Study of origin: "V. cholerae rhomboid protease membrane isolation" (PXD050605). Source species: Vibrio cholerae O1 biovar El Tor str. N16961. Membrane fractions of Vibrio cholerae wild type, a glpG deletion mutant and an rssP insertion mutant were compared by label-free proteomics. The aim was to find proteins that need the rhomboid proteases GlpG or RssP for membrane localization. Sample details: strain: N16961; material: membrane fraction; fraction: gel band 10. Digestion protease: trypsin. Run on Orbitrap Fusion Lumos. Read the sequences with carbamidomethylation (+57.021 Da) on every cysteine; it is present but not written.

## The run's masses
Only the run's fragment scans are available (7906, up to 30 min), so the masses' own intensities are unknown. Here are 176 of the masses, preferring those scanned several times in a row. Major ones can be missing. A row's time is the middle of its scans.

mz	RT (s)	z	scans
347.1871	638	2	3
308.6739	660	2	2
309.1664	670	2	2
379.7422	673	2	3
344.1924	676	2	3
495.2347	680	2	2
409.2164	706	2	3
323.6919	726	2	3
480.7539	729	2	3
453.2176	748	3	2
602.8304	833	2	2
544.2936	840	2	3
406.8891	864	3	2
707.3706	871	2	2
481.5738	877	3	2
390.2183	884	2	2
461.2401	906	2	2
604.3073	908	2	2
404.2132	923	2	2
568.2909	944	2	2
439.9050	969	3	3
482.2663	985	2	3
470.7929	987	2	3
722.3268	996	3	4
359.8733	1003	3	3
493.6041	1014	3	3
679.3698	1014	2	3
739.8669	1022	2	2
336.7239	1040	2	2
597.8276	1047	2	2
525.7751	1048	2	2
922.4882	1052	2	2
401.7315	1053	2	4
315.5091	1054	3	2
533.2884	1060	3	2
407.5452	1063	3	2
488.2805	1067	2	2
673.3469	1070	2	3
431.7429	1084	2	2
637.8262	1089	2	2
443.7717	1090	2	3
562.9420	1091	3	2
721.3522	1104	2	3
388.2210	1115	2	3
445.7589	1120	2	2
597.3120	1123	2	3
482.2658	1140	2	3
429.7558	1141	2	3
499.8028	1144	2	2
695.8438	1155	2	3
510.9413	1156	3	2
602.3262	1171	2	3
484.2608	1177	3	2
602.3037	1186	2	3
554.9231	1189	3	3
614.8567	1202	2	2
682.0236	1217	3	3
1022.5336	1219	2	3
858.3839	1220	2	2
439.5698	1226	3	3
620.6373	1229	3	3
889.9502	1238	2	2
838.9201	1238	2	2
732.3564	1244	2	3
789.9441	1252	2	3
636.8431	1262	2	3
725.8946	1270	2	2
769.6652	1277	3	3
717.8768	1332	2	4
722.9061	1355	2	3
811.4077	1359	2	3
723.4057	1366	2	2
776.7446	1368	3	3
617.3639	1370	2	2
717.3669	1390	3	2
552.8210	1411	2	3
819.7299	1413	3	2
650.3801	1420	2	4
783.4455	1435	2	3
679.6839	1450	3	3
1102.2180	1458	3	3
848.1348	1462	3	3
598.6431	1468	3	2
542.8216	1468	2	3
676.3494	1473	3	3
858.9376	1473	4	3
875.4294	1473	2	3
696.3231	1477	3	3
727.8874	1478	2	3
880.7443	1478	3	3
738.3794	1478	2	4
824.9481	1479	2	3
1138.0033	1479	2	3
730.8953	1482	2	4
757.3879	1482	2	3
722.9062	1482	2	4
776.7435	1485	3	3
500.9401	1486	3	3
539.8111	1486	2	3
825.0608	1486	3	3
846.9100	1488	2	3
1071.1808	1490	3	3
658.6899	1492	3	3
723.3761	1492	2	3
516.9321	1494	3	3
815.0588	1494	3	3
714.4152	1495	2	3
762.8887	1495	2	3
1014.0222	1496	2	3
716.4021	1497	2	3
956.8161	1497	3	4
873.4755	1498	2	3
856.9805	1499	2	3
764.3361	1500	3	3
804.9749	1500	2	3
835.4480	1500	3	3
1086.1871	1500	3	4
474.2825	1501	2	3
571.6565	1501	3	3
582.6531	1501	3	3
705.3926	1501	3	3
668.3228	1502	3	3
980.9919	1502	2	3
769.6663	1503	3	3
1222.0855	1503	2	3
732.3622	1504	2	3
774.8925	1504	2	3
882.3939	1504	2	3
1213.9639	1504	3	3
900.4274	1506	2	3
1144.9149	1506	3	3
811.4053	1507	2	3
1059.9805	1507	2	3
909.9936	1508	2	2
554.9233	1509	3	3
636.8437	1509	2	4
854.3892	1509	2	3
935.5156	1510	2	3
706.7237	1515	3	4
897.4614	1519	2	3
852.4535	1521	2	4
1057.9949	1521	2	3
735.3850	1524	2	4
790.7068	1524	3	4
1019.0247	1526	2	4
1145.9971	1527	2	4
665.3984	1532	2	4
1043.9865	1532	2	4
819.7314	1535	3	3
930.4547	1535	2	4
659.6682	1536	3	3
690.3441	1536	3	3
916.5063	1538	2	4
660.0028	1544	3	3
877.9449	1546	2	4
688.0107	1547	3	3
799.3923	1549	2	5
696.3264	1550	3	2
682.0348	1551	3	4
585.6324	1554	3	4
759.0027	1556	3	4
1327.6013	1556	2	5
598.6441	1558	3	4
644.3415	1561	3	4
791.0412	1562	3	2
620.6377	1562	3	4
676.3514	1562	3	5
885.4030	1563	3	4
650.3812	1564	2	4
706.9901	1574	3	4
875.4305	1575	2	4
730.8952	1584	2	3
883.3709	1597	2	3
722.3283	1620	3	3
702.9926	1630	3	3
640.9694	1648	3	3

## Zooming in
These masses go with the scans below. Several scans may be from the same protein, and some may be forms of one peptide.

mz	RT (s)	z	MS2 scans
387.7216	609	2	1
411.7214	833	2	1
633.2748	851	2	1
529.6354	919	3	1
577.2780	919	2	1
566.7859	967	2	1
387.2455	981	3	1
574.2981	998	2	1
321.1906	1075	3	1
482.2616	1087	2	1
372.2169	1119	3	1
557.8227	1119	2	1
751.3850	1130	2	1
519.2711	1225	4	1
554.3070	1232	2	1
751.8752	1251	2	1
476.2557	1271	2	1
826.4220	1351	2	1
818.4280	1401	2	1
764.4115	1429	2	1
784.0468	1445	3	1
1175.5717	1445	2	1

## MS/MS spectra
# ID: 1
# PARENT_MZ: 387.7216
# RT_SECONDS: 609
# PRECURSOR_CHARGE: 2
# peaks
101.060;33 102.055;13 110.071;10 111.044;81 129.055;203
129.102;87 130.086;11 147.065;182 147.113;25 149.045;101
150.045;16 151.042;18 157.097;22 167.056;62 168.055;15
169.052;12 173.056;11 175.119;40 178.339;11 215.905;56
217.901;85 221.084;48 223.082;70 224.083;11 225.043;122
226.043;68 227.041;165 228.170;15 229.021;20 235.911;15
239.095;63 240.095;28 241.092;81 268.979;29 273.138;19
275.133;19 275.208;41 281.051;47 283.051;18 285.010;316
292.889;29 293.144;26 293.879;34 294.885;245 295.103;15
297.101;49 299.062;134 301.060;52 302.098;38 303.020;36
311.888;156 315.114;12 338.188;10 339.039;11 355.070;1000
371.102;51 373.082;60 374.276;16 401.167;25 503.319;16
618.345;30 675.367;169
Leading candidate: VGDEVKK
Confidence: 90%
Protein: Na(+)-translocating NADH-quinone reductase subunit A (nqrA, Q9KPS1)
Peak identities: 147.113: y1 +K | 275.208: y2 +K | 374.276: y3 +V | 503.319: y4 +E | 618.345: y5 +D | 675.367: y6 +G | 338.188: y6++ | 157.097: b2 +VG | 401.167: b4 +DE | 130.086: y1-NH3 | 129.102: a2 | 102.055: Imm-E

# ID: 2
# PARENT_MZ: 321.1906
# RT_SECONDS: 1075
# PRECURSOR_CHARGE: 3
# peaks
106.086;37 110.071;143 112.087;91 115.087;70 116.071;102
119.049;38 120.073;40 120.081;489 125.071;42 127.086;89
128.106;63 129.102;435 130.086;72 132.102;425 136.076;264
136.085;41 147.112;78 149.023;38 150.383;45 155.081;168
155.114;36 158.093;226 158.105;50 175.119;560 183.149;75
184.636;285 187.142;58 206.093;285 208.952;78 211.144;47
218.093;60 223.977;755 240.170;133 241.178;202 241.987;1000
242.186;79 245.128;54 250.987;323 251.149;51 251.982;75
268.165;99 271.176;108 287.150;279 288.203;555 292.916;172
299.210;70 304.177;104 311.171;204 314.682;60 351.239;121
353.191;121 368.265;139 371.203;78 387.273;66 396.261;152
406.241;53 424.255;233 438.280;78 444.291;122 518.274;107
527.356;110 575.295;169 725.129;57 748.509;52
Leading candidate: FRVDGVLR
Confidence: 99%
Protein: Type II secretion system ATPase E (epsE, P37093)
Peak identities: 175.119: y1 +R | 288.203: y2 +L | 387.273: y3 +V | 444.291: y4 +G | 304.177: b2 +FR | 518.274: b4 +VD | 575.295: b5 +G | 158.093: y1-NH3 | 271.176: y2-NH3 | 287.150: b2-NH3 | 371.203: int. RVD | 112.087: Imm-R-NH3 | 120.081: Imm-F

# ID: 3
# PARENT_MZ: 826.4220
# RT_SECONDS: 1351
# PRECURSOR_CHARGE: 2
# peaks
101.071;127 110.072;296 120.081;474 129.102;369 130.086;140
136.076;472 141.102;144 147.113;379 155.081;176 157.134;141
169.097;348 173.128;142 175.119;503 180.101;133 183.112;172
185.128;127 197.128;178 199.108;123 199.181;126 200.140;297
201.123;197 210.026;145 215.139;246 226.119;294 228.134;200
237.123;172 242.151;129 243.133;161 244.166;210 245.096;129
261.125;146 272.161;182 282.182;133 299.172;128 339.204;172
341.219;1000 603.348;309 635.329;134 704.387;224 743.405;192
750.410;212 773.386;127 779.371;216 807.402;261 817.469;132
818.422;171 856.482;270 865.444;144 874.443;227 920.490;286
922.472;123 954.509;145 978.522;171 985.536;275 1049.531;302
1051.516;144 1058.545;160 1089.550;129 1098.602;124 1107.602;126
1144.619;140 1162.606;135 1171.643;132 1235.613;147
Leading candidate: YTGPALELTAFM(ox)PPK
Confidence: 99%
Protein: Trimethylamine-N-oxide reductase (VC_1950, Q9KQP8)
Peak identities: 147.113: y1 +K | 244.166: y2 +P | 341.219: y3 +P | 635.329: y5 +FM(ox) | 807.402: y7 +TA | 920.490: y8 +L | 1049.531: y9 +E | 1162.606: y10 +L | 129.102: y1-H2O | 130.086: y1-NH3 | 743.405: y7-CH4SO | 985.536: y9-CH4SO | 1144.619: y10-H2O | 237.123: a2 | 226.119: int. GPA | 282.182: int. PAL | 339.204: int. GPAL | 120.081: Imm-F | 136.076: Imm-Y

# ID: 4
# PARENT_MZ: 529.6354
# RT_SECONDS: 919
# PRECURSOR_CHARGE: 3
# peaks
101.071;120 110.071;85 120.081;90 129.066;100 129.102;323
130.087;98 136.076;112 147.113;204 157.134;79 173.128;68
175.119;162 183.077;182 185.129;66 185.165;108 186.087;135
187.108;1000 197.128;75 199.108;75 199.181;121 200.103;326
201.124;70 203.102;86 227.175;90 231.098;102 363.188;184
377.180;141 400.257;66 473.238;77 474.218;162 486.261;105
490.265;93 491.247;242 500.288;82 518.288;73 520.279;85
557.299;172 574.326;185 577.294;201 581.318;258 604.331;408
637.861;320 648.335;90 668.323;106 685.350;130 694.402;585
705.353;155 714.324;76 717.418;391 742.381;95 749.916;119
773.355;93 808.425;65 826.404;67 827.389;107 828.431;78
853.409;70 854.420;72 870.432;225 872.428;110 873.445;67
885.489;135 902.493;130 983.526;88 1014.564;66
Leading candidate: AQILFEDKKNPGVK
Confidence: 90%
Protein: Na(+)-translocating NADH-quinone reductase subunit A (nqrA, Q9KPS1)
Peak identities: 147.113: y1 +K | 400.257: y4 +PGV | 1014.564: y9 | 581.318: y10++ +F | 637.861: y11++ +L | 694.402: y12++ +I | 200.103: b2 +AQ | 129.102: y1-H2O | 130.087: y1-NH3 | 749.916: y13-NH3++ | 183.077: b2-NH3 | 101.071: Imm-Q | 120.081: Imm-F

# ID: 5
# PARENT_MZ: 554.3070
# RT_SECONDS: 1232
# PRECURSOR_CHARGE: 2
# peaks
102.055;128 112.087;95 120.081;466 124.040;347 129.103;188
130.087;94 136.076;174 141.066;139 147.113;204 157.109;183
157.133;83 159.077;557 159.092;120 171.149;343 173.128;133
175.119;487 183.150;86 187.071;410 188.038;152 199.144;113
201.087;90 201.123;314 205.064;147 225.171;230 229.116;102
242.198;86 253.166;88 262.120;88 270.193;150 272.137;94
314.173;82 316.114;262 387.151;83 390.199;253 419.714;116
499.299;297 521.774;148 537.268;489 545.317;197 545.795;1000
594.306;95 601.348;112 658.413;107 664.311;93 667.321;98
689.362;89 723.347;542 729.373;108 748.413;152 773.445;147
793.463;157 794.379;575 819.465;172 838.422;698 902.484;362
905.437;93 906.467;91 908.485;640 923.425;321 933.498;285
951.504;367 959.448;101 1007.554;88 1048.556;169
Leading candidate: RLPFSFANR
Confidence: 99%
Protein: Type II secretion system ATPase E (epsE, P37093)
Peak identities: 175.119: y1 +R | 594.306: y5 | 838.422: y7 +PF | 419.714: y7++ | 951.504: y8 +L | 270.193: b2 +RL | 601.348: b5 +PFS | 748.413: b6 +F | 933.498: b8 +AN | 157.109: y1-H2O | 272.137: y2-NH3 | 253.166: b2-NH3 | 242.198: a2 | 545.795: prec-NH3++ | 664.311: int. PFSFAN | 112.087: Imm-R-NH3 | 120.081: Imm-F

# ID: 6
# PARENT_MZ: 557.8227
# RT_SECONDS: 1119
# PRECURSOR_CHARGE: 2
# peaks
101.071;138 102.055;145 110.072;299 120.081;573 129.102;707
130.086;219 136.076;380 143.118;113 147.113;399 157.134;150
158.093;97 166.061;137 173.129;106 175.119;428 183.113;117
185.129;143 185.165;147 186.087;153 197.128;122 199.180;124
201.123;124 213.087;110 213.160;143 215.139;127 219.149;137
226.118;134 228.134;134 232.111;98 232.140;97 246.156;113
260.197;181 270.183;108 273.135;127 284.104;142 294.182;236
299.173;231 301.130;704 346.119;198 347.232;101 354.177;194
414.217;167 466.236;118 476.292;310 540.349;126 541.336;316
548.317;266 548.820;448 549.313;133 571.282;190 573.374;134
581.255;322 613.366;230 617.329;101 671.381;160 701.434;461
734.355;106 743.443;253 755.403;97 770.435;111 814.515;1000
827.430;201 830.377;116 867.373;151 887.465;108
Leading candidate: YHLQVSVLR
Confidence: 99%
Protein: Na(+)-translocating NADH-quinone reductase subunit A (nqrA, Q9KPS1)
Peak identities: 175.119: y1 +R | 573.374: y5 | 701.434: y6 +Q | 814.515: y7 +L | 476.292: y8++ +H | 301.130: b2 +YH | 414.217: b3 +L | 158.093: y1-NH3 | 273.135: a2 | 548.820: prec-H2O++ | 549.313: prec-NH3++ | 101.071: Imm-Q | 110.072: Imm-H | 136.076: Imm-Y

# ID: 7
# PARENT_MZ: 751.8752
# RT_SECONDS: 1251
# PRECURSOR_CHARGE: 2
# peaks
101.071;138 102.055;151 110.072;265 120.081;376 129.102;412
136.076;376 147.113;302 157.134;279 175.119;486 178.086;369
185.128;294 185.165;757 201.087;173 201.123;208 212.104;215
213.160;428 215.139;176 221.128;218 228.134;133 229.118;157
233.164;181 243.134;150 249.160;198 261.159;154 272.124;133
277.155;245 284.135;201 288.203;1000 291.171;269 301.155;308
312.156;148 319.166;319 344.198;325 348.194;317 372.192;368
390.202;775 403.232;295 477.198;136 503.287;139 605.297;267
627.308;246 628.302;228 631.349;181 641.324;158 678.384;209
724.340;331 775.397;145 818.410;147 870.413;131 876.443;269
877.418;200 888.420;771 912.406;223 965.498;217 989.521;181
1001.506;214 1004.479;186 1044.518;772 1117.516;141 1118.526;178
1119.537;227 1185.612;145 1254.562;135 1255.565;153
Leading candidate: N(deam)GGANVLTSDIPTSR
Confidence: 40%
Protein: Trimethylamine-N-oxide reductase (VC_1950, Q9KQP8), if the peptide is right
Peak identities: 175.119: y1 +R | 775.397: y7 | 876.443: y8 +T | 989.521: y9 +L | 627.308: b7 | 1185.612: y11-NH3 | 912.406: b10-H2O

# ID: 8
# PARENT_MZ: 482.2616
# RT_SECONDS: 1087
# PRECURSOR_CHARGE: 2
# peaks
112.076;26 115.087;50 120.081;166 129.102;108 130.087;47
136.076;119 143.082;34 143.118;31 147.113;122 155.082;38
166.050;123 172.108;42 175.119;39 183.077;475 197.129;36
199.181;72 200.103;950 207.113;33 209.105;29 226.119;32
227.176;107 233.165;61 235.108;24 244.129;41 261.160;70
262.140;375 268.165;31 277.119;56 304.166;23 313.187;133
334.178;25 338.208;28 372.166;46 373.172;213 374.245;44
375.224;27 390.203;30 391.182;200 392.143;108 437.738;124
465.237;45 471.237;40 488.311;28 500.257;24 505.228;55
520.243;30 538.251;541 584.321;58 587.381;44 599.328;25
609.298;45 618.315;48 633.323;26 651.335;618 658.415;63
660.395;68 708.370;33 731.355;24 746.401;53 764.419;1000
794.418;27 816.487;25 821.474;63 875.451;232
Compared with scan 4, this peptide measures about 623.38 Da lighter. Shared peaks include that scan's b2 and y1. Shifted by that mass: that scan's y9 to 391.182 (y3 here).
Leading candidate: AQILFEDK
Confidence: 99%
Protein: Na(+)-translocating NADH-quinone reductase subunit A (nqrA, Q9KPS1)
Peak identities: 147.113: y1 +K | 262.140: y2 +D | 391.182: y3 +E | 538.251: y4 +F | 651.335: y5 +L | 764.419: y6 +I | 200.103: b2 +AQ | 313.187: b3 +I | 129.102: y1-H2O | 130.087: y1-NH3 | 244.129: y2-H2O | 373.172: y3-H2O | 520.243: y4-H2O | 633.323: y5-H2O | 875.451: y7-NH3 | 437.738: y7-H2O++ | 183.077: b2-NH3 | 172.108: a2 | 199.181: int. IL-CO | 227.176: int. IL | 233.165: int. LF-CO | 261.160: int. LF | 277.119: int. FE | 374.245: int. ILF | 390.203: int. LFE | 392.143: int. FED | 505.228: int. LFED | 120.081: Imm-F

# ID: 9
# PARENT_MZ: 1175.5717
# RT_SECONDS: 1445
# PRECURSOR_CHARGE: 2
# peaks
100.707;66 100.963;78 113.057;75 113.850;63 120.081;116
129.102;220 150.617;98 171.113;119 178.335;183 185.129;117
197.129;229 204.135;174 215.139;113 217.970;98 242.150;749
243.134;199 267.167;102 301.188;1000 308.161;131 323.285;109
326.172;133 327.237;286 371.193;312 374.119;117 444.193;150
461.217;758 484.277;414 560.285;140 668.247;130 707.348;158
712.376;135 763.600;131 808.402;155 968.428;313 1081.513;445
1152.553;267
Leading candidate: LGALELDEEDLALCTFVCPGK
Confidence: 99%
Protein: Na(+)-translocating NADH-quinone reductase subunit A (nqrA, Q9KPS1)
Peak identities: 204.135: y2 +GK | 301.188: y3 +P | 461.217: y4 +C | 560.285: y5 +V | 707.348: y6 +F | 808.402: y7 +T | 968.428: y8 +C | 1081.513: y9 +L | 1152.553: y10 +A | 171.113: b2 +LG | 242.150: b3 +A | 484.277: b5 +LE | 712.376: b7 +LD | 129.102: y1-H2O | 444.193: y4-NH3 | 185.129: int. AL | 215.139: int. LE-CO | 243.134: int. LE | 371.193: int. GALE | 374.119: int. DEE | 120.081: Imm-F

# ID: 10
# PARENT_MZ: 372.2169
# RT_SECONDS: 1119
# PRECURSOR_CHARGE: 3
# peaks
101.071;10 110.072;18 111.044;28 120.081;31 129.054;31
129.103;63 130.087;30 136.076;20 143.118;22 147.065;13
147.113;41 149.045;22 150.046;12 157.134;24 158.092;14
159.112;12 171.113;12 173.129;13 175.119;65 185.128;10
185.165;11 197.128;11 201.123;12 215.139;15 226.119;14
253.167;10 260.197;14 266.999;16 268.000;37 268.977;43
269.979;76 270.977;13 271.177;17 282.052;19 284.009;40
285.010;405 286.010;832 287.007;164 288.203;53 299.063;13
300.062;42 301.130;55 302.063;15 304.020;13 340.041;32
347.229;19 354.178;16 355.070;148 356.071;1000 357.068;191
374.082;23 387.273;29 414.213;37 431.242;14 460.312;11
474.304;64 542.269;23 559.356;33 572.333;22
Same neutral mass as scan 6, at another charge and at about the same time. Shared peaks include that scan's b2, b3 and y1.
Leading candidate: YHLQVSVLR
Confidence: 90%
Protein: Na(+)-translocating NADH-quinone reductase subunit A (nqrA, Q9KPS1)
Peak identities: 175.119: y1 +R | 288.203: y2 +L | 387.273: y3 +V | 474.304: y4 +S | 301.130: b2 +YH | 414.213: b3 +L | 542.269: b4 +Q | 158.092: y1-NH3 | 271.177: y2-NH3 | 101.071: Imm-Q | 110.072: Imm-H | 136.076: Imm-Y

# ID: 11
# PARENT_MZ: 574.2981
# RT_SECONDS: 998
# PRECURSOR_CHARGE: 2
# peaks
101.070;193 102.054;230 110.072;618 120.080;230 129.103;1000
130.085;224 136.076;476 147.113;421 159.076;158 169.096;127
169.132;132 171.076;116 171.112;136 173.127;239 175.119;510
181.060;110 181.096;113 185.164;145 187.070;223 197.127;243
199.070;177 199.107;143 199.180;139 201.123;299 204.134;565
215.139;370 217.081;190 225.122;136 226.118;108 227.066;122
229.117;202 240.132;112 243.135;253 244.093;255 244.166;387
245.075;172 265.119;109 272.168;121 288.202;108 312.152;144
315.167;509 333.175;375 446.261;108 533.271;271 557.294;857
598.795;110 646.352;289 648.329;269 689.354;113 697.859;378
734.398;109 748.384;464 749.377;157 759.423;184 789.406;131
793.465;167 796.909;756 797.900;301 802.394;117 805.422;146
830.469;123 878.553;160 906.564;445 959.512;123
Leading candidate: TSEALLASAER
Confidence: 90%
Protein: Paraquat-inducible protein B (VC_1754, Q9KR88)
Peak identities: 175.119: y1 +R | 533.271: y5 | 646.352: y6 +L | 759.423: y7 +L | 830.469: y8 +A | 959.512: y9 +E | 315.167: y6-NH3++ | 171.076: b2-H2O | 102.054: Imm-E

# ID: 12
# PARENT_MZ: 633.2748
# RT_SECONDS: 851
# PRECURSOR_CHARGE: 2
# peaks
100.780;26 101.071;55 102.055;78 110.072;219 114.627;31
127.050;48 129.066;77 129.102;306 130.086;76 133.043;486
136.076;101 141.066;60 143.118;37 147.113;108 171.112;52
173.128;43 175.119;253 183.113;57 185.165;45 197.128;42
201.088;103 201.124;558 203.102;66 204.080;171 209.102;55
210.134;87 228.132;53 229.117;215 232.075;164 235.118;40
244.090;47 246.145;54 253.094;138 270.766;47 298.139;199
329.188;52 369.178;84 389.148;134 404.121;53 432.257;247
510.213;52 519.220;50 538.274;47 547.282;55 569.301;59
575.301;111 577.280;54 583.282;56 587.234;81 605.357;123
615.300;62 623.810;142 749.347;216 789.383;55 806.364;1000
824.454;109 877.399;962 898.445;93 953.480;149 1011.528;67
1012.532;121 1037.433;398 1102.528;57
Leading candidate: DLCAGDSDSAVR
Confidence: 99%
Protein: Na(+)-translocating NADH-quinone reductase subunit A (nqrA, Q9KPS1)
Peak identities: 175.119: y1 +R | 432.257: y4 +SAV | 547.282: y5 +D | 749.347: y7 +DS | 806.364: y8 +G | 877.399: y9 +A | 1037.433: y10 +C | 519.220: y10++ | 229.117: b2 +DL | 389.148: b3 +C | 510.213: y10-H2O++ | 201.124: a2 | 101.071: int. AG-CO | 129.066: int. AG | 143.118: int. AV-CO | 171.112: int. AV | 204.080: int. CA-CO | 232.075: int. CA | 404.121: int. CAGD | 133.043: Imm-C(cam)

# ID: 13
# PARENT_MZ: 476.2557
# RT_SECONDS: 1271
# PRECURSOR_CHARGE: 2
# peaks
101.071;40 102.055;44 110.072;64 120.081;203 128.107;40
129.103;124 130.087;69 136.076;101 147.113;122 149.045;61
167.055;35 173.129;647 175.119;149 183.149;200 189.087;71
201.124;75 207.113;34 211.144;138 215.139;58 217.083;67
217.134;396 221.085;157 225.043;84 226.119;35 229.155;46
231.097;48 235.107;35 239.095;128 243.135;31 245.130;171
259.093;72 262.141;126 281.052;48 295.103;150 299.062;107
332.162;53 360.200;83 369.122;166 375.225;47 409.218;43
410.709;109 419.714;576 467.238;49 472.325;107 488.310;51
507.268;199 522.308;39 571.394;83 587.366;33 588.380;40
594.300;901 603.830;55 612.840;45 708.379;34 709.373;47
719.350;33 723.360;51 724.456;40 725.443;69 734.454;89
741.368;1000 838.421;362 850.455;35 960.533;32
Compared with scan 5, the neutral mass is about 156.10 Da lighter. The peaks in common include that scan's y1, y5, y7 and y7++.
Leading candidate: LPFSFANR
Confidence: 99%
Protein: Type II secretion system ATPase E (epsE, P37093)
Peak identities: 175.119: y1 +R | 360.200: y3 +AN | 507.268: y4 +F | 594.300: y5 +S | 741.368: y6 +F | 838.421: y7 +P | 419.714: y7++ | 211.144: b2 +LP | 723.360: y6-H2O | 410.709: y7-H2O++ | 183.149: a2 | 207.113: int. FS-CO | 217.134: int. PF-CO | 235.107: int. FS | 245.130: int. PF | 332.162: int. PFS | 120.081: Imm-F

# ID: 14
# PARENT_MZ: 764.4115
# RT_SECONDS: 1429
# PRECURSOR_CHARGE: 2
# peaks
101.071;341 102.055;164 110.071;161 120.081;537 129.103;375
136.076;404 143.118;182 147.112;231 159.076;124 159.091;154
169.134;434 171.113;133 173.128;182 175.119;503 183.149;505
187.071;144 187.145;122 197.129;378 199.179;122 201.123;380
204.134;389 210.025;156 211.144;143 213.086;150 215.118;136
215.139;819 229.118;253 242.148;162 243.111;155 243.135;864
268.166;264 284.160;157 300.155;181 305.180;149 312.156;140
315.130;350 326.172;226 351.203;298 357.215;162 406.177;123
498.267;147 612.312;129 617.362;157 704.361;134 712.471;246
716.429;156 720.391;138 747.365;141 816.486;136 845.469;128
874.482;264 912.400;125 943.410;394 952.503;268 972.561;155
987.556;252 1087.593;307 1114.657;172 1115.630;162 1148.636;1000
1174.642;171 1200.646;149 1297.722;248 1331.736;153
Leading candidate: VMPLDMEPTLLLR
Confidence: 90%
Protein: Na(+)-translocating NADH-quinone reductase subunit A (nqrA, Q9KPS1)
Peak identities: 175.119: y1 +R | 712.471: y6 | 972.561: y8 +ME | 1087.593: y9 +D | 1200.646: y10 +L | 1297.722: y11 +P | 102.055: Imm-E

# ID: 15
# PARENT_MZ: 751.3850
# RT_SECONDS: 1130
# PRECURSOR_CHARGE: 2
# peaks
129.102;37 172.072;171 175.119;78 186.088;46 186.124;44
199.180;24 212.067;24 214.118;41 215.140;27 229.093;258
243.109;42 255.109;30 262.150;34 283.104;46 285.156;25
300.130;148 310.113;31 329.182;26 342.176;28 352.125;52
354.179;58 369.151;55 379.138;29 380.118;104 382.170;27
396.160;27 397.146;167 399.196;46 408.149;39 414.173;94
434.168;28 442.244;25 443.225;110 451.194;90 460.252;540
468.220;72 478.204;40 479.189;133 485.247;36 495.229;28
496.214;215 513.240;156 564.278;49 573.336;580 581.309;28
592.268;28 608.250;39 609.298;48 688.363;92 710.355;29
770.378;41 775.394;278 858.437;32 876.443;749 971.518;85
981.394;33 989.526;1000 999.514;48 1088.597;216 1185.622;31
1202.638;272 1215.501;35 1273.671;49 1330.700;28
Leading candidate: NGGANVLTSDIPTSR
Confidence: 99%
Protein: Trimethylamine-N-oxide reductase (VC_1950, Q9KQP8)
Peak identities: 175.119: y1 +R | 262.150: y2 +S | 460.252: y4 +PT | 573.336: y5 +I | 688.363: y6 +D | 775.394: y7 +S | 876.443: y8 +T | 989.526: y9 +L | 1088.597: y10 +V | 1202.638: y11 +N | 1273.671: y12 +A | 1330.700: y13 +G | 172.072: b2 +NG | 229.093: b3 +G | 300.130: b4 +A | 414.173: b5 +N | 513.240: b6 +V | 442.244: y4-H2O | 443.225: y4-NH3 | 858.437: y8-H2O | 971.518: y9-H2O | 1185.622: y11-NH3 | 212.067: b3-NH3 | 283.104: b4-NH3 | 396.160: b5-H2O | 397.146: b5-NH3 | 495.229: b6-H2O | 496.214: b6-NH3 | 609.298: b7-NH3 | 485.247: a6 | 186.088: int. AN | 186.124: int. NV-CO | 214.118: int. NV | 215.140: int. LT | 243.109: int. GAN | 285.156: int. ANV | 342.176: int. GANV

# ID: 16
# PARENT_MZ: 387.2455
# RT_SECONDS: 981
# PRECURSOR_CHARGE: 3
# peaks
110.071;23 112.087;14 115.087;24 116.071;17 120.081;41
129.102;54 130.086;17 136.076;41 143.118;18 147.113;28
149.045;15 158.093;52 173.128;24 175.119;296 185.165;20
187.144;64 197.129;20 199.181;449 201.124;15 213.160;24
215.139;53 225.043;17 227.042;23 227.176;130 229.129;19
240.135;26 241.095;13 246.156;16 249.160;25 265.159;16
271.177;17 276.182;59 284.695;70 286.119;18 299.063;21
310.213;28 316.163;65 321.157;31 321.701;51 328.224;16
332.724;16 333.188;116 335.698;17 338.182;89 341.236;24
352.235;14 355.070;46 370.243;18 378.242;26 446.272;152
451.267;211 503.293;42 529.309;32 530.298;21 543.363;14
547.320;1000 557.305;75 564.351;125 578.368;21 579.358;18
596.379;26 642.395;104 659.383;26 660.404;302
Leading candidate: KKEPLILYR
Confidence: 99%
Protein: Type II secretion system ATPase E (epsE, P37093)
Peak identities: 175.119: y1 +R | 338.182: y2 +Y | 451.267: y3 +L | 564.351: y4 +I | 129.102: b2++ +KK | 596.379: b5 +EPL | 158.093: y1-NH3 | 321.157: y2-NH3 | 547.320: y4-NH3 | 660.404: y5-NH3 | 578.368: b5-H2O | 199.181: int. LI-CO | 227.176: int. LI | 112.087: Imm-R-NH3 | 136.076: Imm-Y

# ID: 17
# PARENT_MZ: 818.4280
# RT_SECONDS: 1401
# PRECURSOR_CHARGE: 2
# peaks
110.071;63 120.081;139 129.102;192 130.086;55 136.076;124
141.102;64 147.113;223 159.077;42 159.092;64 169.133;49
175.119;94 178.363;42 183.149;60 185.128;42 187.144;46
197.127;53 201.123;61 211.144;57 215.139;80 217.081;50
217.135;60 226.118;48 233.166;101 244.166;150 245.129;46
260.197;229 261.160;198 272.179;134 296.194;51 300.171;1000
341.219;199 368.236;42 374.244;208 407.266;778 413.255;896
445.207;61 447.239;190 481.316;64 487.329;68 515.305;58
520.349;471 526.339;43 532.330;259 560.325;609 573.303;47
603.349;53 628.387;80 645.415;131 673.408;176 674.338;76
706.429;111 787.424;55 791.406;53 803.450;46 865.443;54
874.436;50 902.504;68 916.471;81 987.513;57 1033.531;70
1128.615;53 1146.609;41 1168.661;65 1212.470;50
Relative to scan 3, this peptide measures about 15.99 Da lighter. Shared peaks include scan 3's y1, y2 and y3. Moved by the same mass: that scan's y7 to 791.406, y9 to 1033.531, y10 to 1146.609.
Leading candidate: YTGPALELTAFMPPK
Confidence: 90%
Protein: Trimethylamine-N-oxide reductase (VC_1950, Q9KQP8)
Peak identities: 147.113: y1 +K | 244.166: y2 +P | 341.219: y3 +P | 791.406: y7 | 1033.531: y9 +EL | 1146.609: y10 +L | 129.102: y1-H2O | 130.086: y1-NH3 | 1128.615: y10-H2O | 120.081: Imm-F | 136.076: Imm-Y

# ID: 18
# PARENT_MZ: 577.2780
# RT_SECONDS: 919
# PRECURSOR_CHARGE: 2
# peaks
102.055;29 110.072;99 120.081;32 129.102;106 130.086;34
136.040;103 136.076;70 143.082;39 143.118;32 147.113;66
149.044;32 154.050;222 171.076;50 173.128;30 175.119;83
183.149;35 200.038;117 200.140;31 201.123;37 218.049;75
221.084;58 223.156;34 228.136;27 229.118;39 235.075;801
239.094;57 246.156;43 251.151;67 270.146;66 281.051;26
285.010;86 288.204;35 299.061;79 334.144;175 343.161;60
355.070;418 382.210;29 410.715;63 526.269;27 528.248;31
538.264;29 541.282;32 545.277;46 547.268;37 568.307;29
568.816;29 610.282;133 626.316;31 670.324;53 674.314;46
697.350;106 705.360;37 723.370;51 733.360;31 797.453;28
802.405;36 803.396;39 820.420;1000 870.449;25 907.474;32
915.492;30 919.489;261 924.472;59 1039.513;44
Leading candidate: SM(ox)VPIGNYEK
Confidence: 90%
Protein: Na(+)-translocating NADH-quinone reductase subunit A (nqrA, Q9KPS1)
Peak identities: 147.113: y1 +K | 610.282: y5 | 723.370: y6 +I | 820.420: y7 +P | 410.715: y7++ | 919.489: y8 +V | 235.075: b2 +SM(ox) | 334.144: b3 +V | 129.102: y1-H2O | 130.086: y1-NH3 | 705.360: y6-H2O | 802.405: y7-H2O | 803.396: y7-NH3 | 171.076: b2-CH4SO | 270.146: b3-CH4SO | 526.269: b5-H2O | 382.210: int. PIGN | 545.277: int. PIGNY | 674.314: int. PIGNYE | 102.055: Imm-E | 136.076: Imm-Y
Likely interfering peptide: IDNIAQSYTK, charge 2, m/z 576.80; its peaks: 229.118: b2 | 343.161: b3 | 626.316: y5 | 697.350: y6 | 1039.513: y9

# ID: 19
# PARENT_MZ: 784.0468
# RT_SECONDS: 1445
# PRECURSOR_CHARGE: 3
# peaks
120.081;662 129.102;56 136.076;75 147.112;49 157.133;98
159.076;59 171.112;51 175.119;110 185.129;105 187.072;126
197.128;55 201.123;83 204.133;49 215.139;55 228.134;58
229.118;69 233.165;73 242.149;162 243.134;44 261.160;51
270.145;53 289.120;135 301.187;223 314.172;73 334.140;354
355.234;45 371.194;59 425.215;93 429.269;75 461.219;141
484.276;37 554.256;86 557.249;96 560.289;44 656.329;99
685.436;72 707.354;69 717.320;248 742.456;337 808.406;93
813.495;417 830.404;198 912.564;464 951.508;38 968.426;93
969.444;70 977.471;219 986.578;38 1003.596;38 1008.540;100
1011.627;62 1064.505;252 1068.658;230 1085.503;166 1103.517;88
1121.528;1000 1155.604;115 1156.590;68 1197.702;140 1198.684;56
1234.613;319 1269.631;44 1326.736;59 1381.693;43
The same neutral mass as scan 9, in a different charge state and at about the same time. Recurring here: that scan's b5, y2, y3, y4, y5, y6, y7 and y8.
Leading candidate: LGALELDEEDLALCTFVCPGK
Confidence: 99%
Protein: Na(+)-translocating NADH-quinone reductase subunit A (nqrA, Q9KPS1)
Peak identities: 147.112: y1 +K | 204.133: y2 +G | 301.187: y3 +P | 461.219: y4 +C | 560.289: y5 +V | 707.354: y6 +F | 808.406: y7 +T | 968.426: y8 +C | 171.112: b2 +LG | 242.149: b3 +A | 355.234: b4 +L | 484.276: b5 +E | 1085.503: b10 | 1269.631: b12 +LA | 129.102: y1-H2O | 1064.505: y9-NH3 | 314.172: int. ALE | 371.194: int. GALE | 120.081: Imm-F
Likely interfering peptide: DAFLGSFLYEYSR, charge 2, m/z 784.38; its peaks: 175.119: y1 | 187.072: b2 | 334.140: b3 | 425.215: y3 | 554.256: y4 | 717.320: y5 | 830.404: y6 | 977.471: y7 | 1121.528: y9 | 1234.613: y10

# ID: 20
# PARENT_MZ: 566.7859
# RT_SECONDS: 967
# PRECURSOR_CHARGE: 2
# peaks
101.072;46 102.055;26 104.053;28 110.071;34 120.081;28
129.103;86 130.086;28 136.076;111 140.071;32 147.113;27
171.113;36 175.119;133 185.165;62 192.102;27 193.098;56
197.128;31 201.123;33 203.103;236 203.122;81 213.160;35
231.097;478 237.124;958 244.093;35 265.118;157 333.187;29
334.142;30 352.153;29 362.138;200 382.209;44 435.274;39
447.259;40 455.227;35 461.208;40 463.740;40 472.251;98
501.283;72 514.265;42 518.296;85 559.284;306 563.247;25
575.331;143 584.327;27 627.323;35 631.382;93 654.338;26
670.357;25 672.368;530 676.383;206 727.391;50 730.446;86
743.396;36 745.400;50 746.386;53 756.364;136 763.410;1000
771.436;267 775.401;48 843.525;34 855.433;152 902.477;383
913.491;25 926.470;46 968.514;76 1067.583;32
Leading candidate: TEMVISPAER
Confidence: 99%
Protein: Type II secretion system ATPase E (epsE, P37093)
Peak identities: 175.119: y1 +R | 472.251: y4 +PAE | 559.284: y5 +S | 672.368: y6 +I | 771.436: y7 +V | 902.477: y8 +M | 231.097: b2 +TE | 362.138: b3 +M | 461.208: b4 +V | 455.227: y4-NH3 | 203.103: a2 | 334.142: a3 | 102.055: Imm-E | 104.053: Imm-M

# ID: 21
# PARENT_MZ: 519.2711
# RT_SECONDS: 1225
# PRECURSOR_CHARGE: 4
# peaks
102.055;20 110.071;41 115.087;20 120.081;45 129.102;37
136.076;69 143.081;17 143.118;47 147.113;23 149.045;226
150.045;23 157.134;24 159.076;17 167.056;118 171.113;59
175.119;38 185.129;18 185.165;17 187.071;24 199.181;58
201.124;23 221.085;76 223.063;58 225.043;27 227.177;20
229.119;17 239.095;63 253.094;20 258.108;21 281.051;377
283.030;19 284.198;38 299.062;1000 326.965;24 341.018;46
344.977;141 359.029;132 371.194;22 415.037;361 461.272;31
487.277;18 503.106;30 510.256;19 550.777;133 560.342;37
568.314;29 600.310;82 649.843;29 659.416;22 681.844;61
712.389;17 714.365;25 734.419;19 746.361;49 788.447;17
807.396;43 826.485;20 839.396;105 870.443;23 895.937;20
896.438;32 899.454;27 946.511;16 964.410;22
Leading candidate: VALLGEEYVGMRPTM(ox)HVR
Confidence: 50%
Alternatives: VALLGEEYVGM(ox)RPTMHVR (prob. 40%)
Protein: Na(+)-translocating NADH-quinone reductase subunit A (nqrA, Q9KPS1)
Peak identities under the best match: 175.119: y1 +R | 550.777: y9++ | 600.310: y10++ +V | 681.844: y11++ +Y | 746.361: y12++ +E | 839.396: y14++ +GE | 895.937: y15++ +L | 171.113: b2 +VA | 284.198: b3 +L | 712.389: b7 | 568.314: y10-CH4SO++ | 649.843: y11-CH4SO++ | 714.365: y12-CH4SO++ | 807.396: y14-CH4SO++ | 143.118: a2 | 102.055: Imm-E | 110.071: Imm-H | 136.076: Imm-Y | 896.438: y15++ M+1

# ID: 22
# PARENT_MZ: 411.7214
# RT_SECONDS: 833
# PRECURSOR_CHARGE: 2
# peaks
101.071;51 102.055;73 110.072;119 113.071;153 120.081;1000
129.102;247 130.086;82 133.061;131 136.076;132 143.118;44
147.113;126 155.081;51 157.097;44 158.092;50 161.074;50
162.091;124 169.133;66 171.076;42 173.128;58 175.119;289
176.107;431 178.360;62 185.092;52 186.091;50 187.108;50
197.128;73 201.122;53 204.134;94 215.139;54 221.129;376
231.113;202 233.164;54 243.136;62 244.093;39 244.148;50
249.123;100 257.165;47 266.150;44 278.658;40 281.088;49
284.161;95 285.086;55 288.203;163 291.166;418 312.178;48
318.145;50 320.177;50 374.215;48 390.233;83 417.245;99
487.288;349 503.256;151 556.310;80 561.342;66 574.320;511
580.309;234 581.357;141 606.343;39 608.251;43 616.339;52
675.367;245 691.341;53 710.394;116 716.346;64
Leading candidate: FTSPVSGK
Confidence: 99%
Protein: Na(+)-translocating NADH-quinone reductase subunit A (nqrA, Q9KPS1)
Peak identities: 147.113: y1 +K | 204.134: y2 +G | 291.166: y3 +S | 390.233: y4 +V | 487.288: y5 +P | 244.148: y5++ | 574.320: y6 +S | 675.367: y7 +T | 249.123: b2 +FT | 129.102: y1-H2O | 130.086: y1-NH3 | 187.108: y2-NH3 | 556.310: y6-H2O | 278.658: y6-H2O++ | 231.113: b2-H2O | 318.145: b3-H2O | 221.129: a2 | 157.097: int. SP-CO | 169.133: int. PV-CO | 185.092: int. SP | 197.128: int. PV | 266.150: int. SPV-H2O | 284.161: int. SPV | 120.081: Imm-F

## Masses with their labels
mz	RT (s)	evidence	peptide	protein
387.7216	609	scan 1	VGDEVKK	nqrA
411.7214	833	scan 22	FTSPVSGK	nqrA
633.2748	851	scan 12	DLCAGDSDSAVR	nqrA
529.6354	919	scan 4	AQILFEDKKNPGVK	nqrA
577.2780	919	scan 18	SM(ox)VPIGNYEK	nqrA
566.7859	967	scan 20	TEMVISPAER	epsE
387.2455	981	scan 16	KKEPLILYR	epsE
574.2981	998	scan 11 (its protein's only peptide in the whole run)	TSEALLASAER	Paraquat-inducible protein B (Q9KR88) (rests on one peptide)
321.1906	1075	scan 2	FRVDGVLR	epsE
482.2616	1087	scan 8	AQILFEDK	nqrA
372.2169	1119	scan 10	YHLQVSVLR	nqrA
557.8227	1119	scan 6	YHLQVSVLR	nqrA
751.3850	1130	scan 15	NGGANVLTSDIPTSR	Trimethylamine-N-oxide reductase (Q9KQP8)
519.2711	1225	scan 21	VALLGEEYVGMRPTM(ox)HVR (site uncertain)	nqrA
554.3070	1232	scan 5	RLPFSFANR	epsE
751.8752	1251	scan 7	N(deam)GGANVLTSDIPTSR (only a guess)	Trimethylamine-N-oxide reductase (Q9KQP8), if the peptide is right
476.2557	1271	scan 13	LPFSFANR	epsE
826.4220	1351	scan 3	YTGPALELTAFM(ox)PPK	Trimethylamine-N-oxide reductase (Q9KQP8)
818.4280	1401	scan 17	YTGPALELTAFMPPK	Trimethylamine-N-oxide reductase (Q9KQP8)
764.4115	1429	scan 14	VMPLDMEPTLLLR	nqrA
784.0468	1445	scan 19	LGALELDEEDLALCTFVCPGK	nqrA
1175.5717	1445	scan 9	LGALELDEEDLALCTFVCPGK	nqrA

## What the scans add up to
- Scans 1, 4, 6, 8, 9, 10, 12, 14, 18, 19, 21 and 22: 10 peptides of Na(+)-translocating NADH-quinone reductase subunit A (nqrA, Q9KPS1). These scans cover residues 29-75, 319-327 and 373-428 of its 446 residues.
- Scans 2, 5, 13, 16 and 20: 5 peptides of Type II secretion system ATPase E (epsE, P37093). These scans cover residues 2-11, 16-24, 155-162 and 418-426 of its 503 residues.
- Scans 3, 15 and 17: 2 peptides of Trimethylamine-N-oxide reductase (VC_1950, Q9KQP8). These scans cover residues 768-782 and 799-813 of its 815 residues. Scan 7 may belong here too.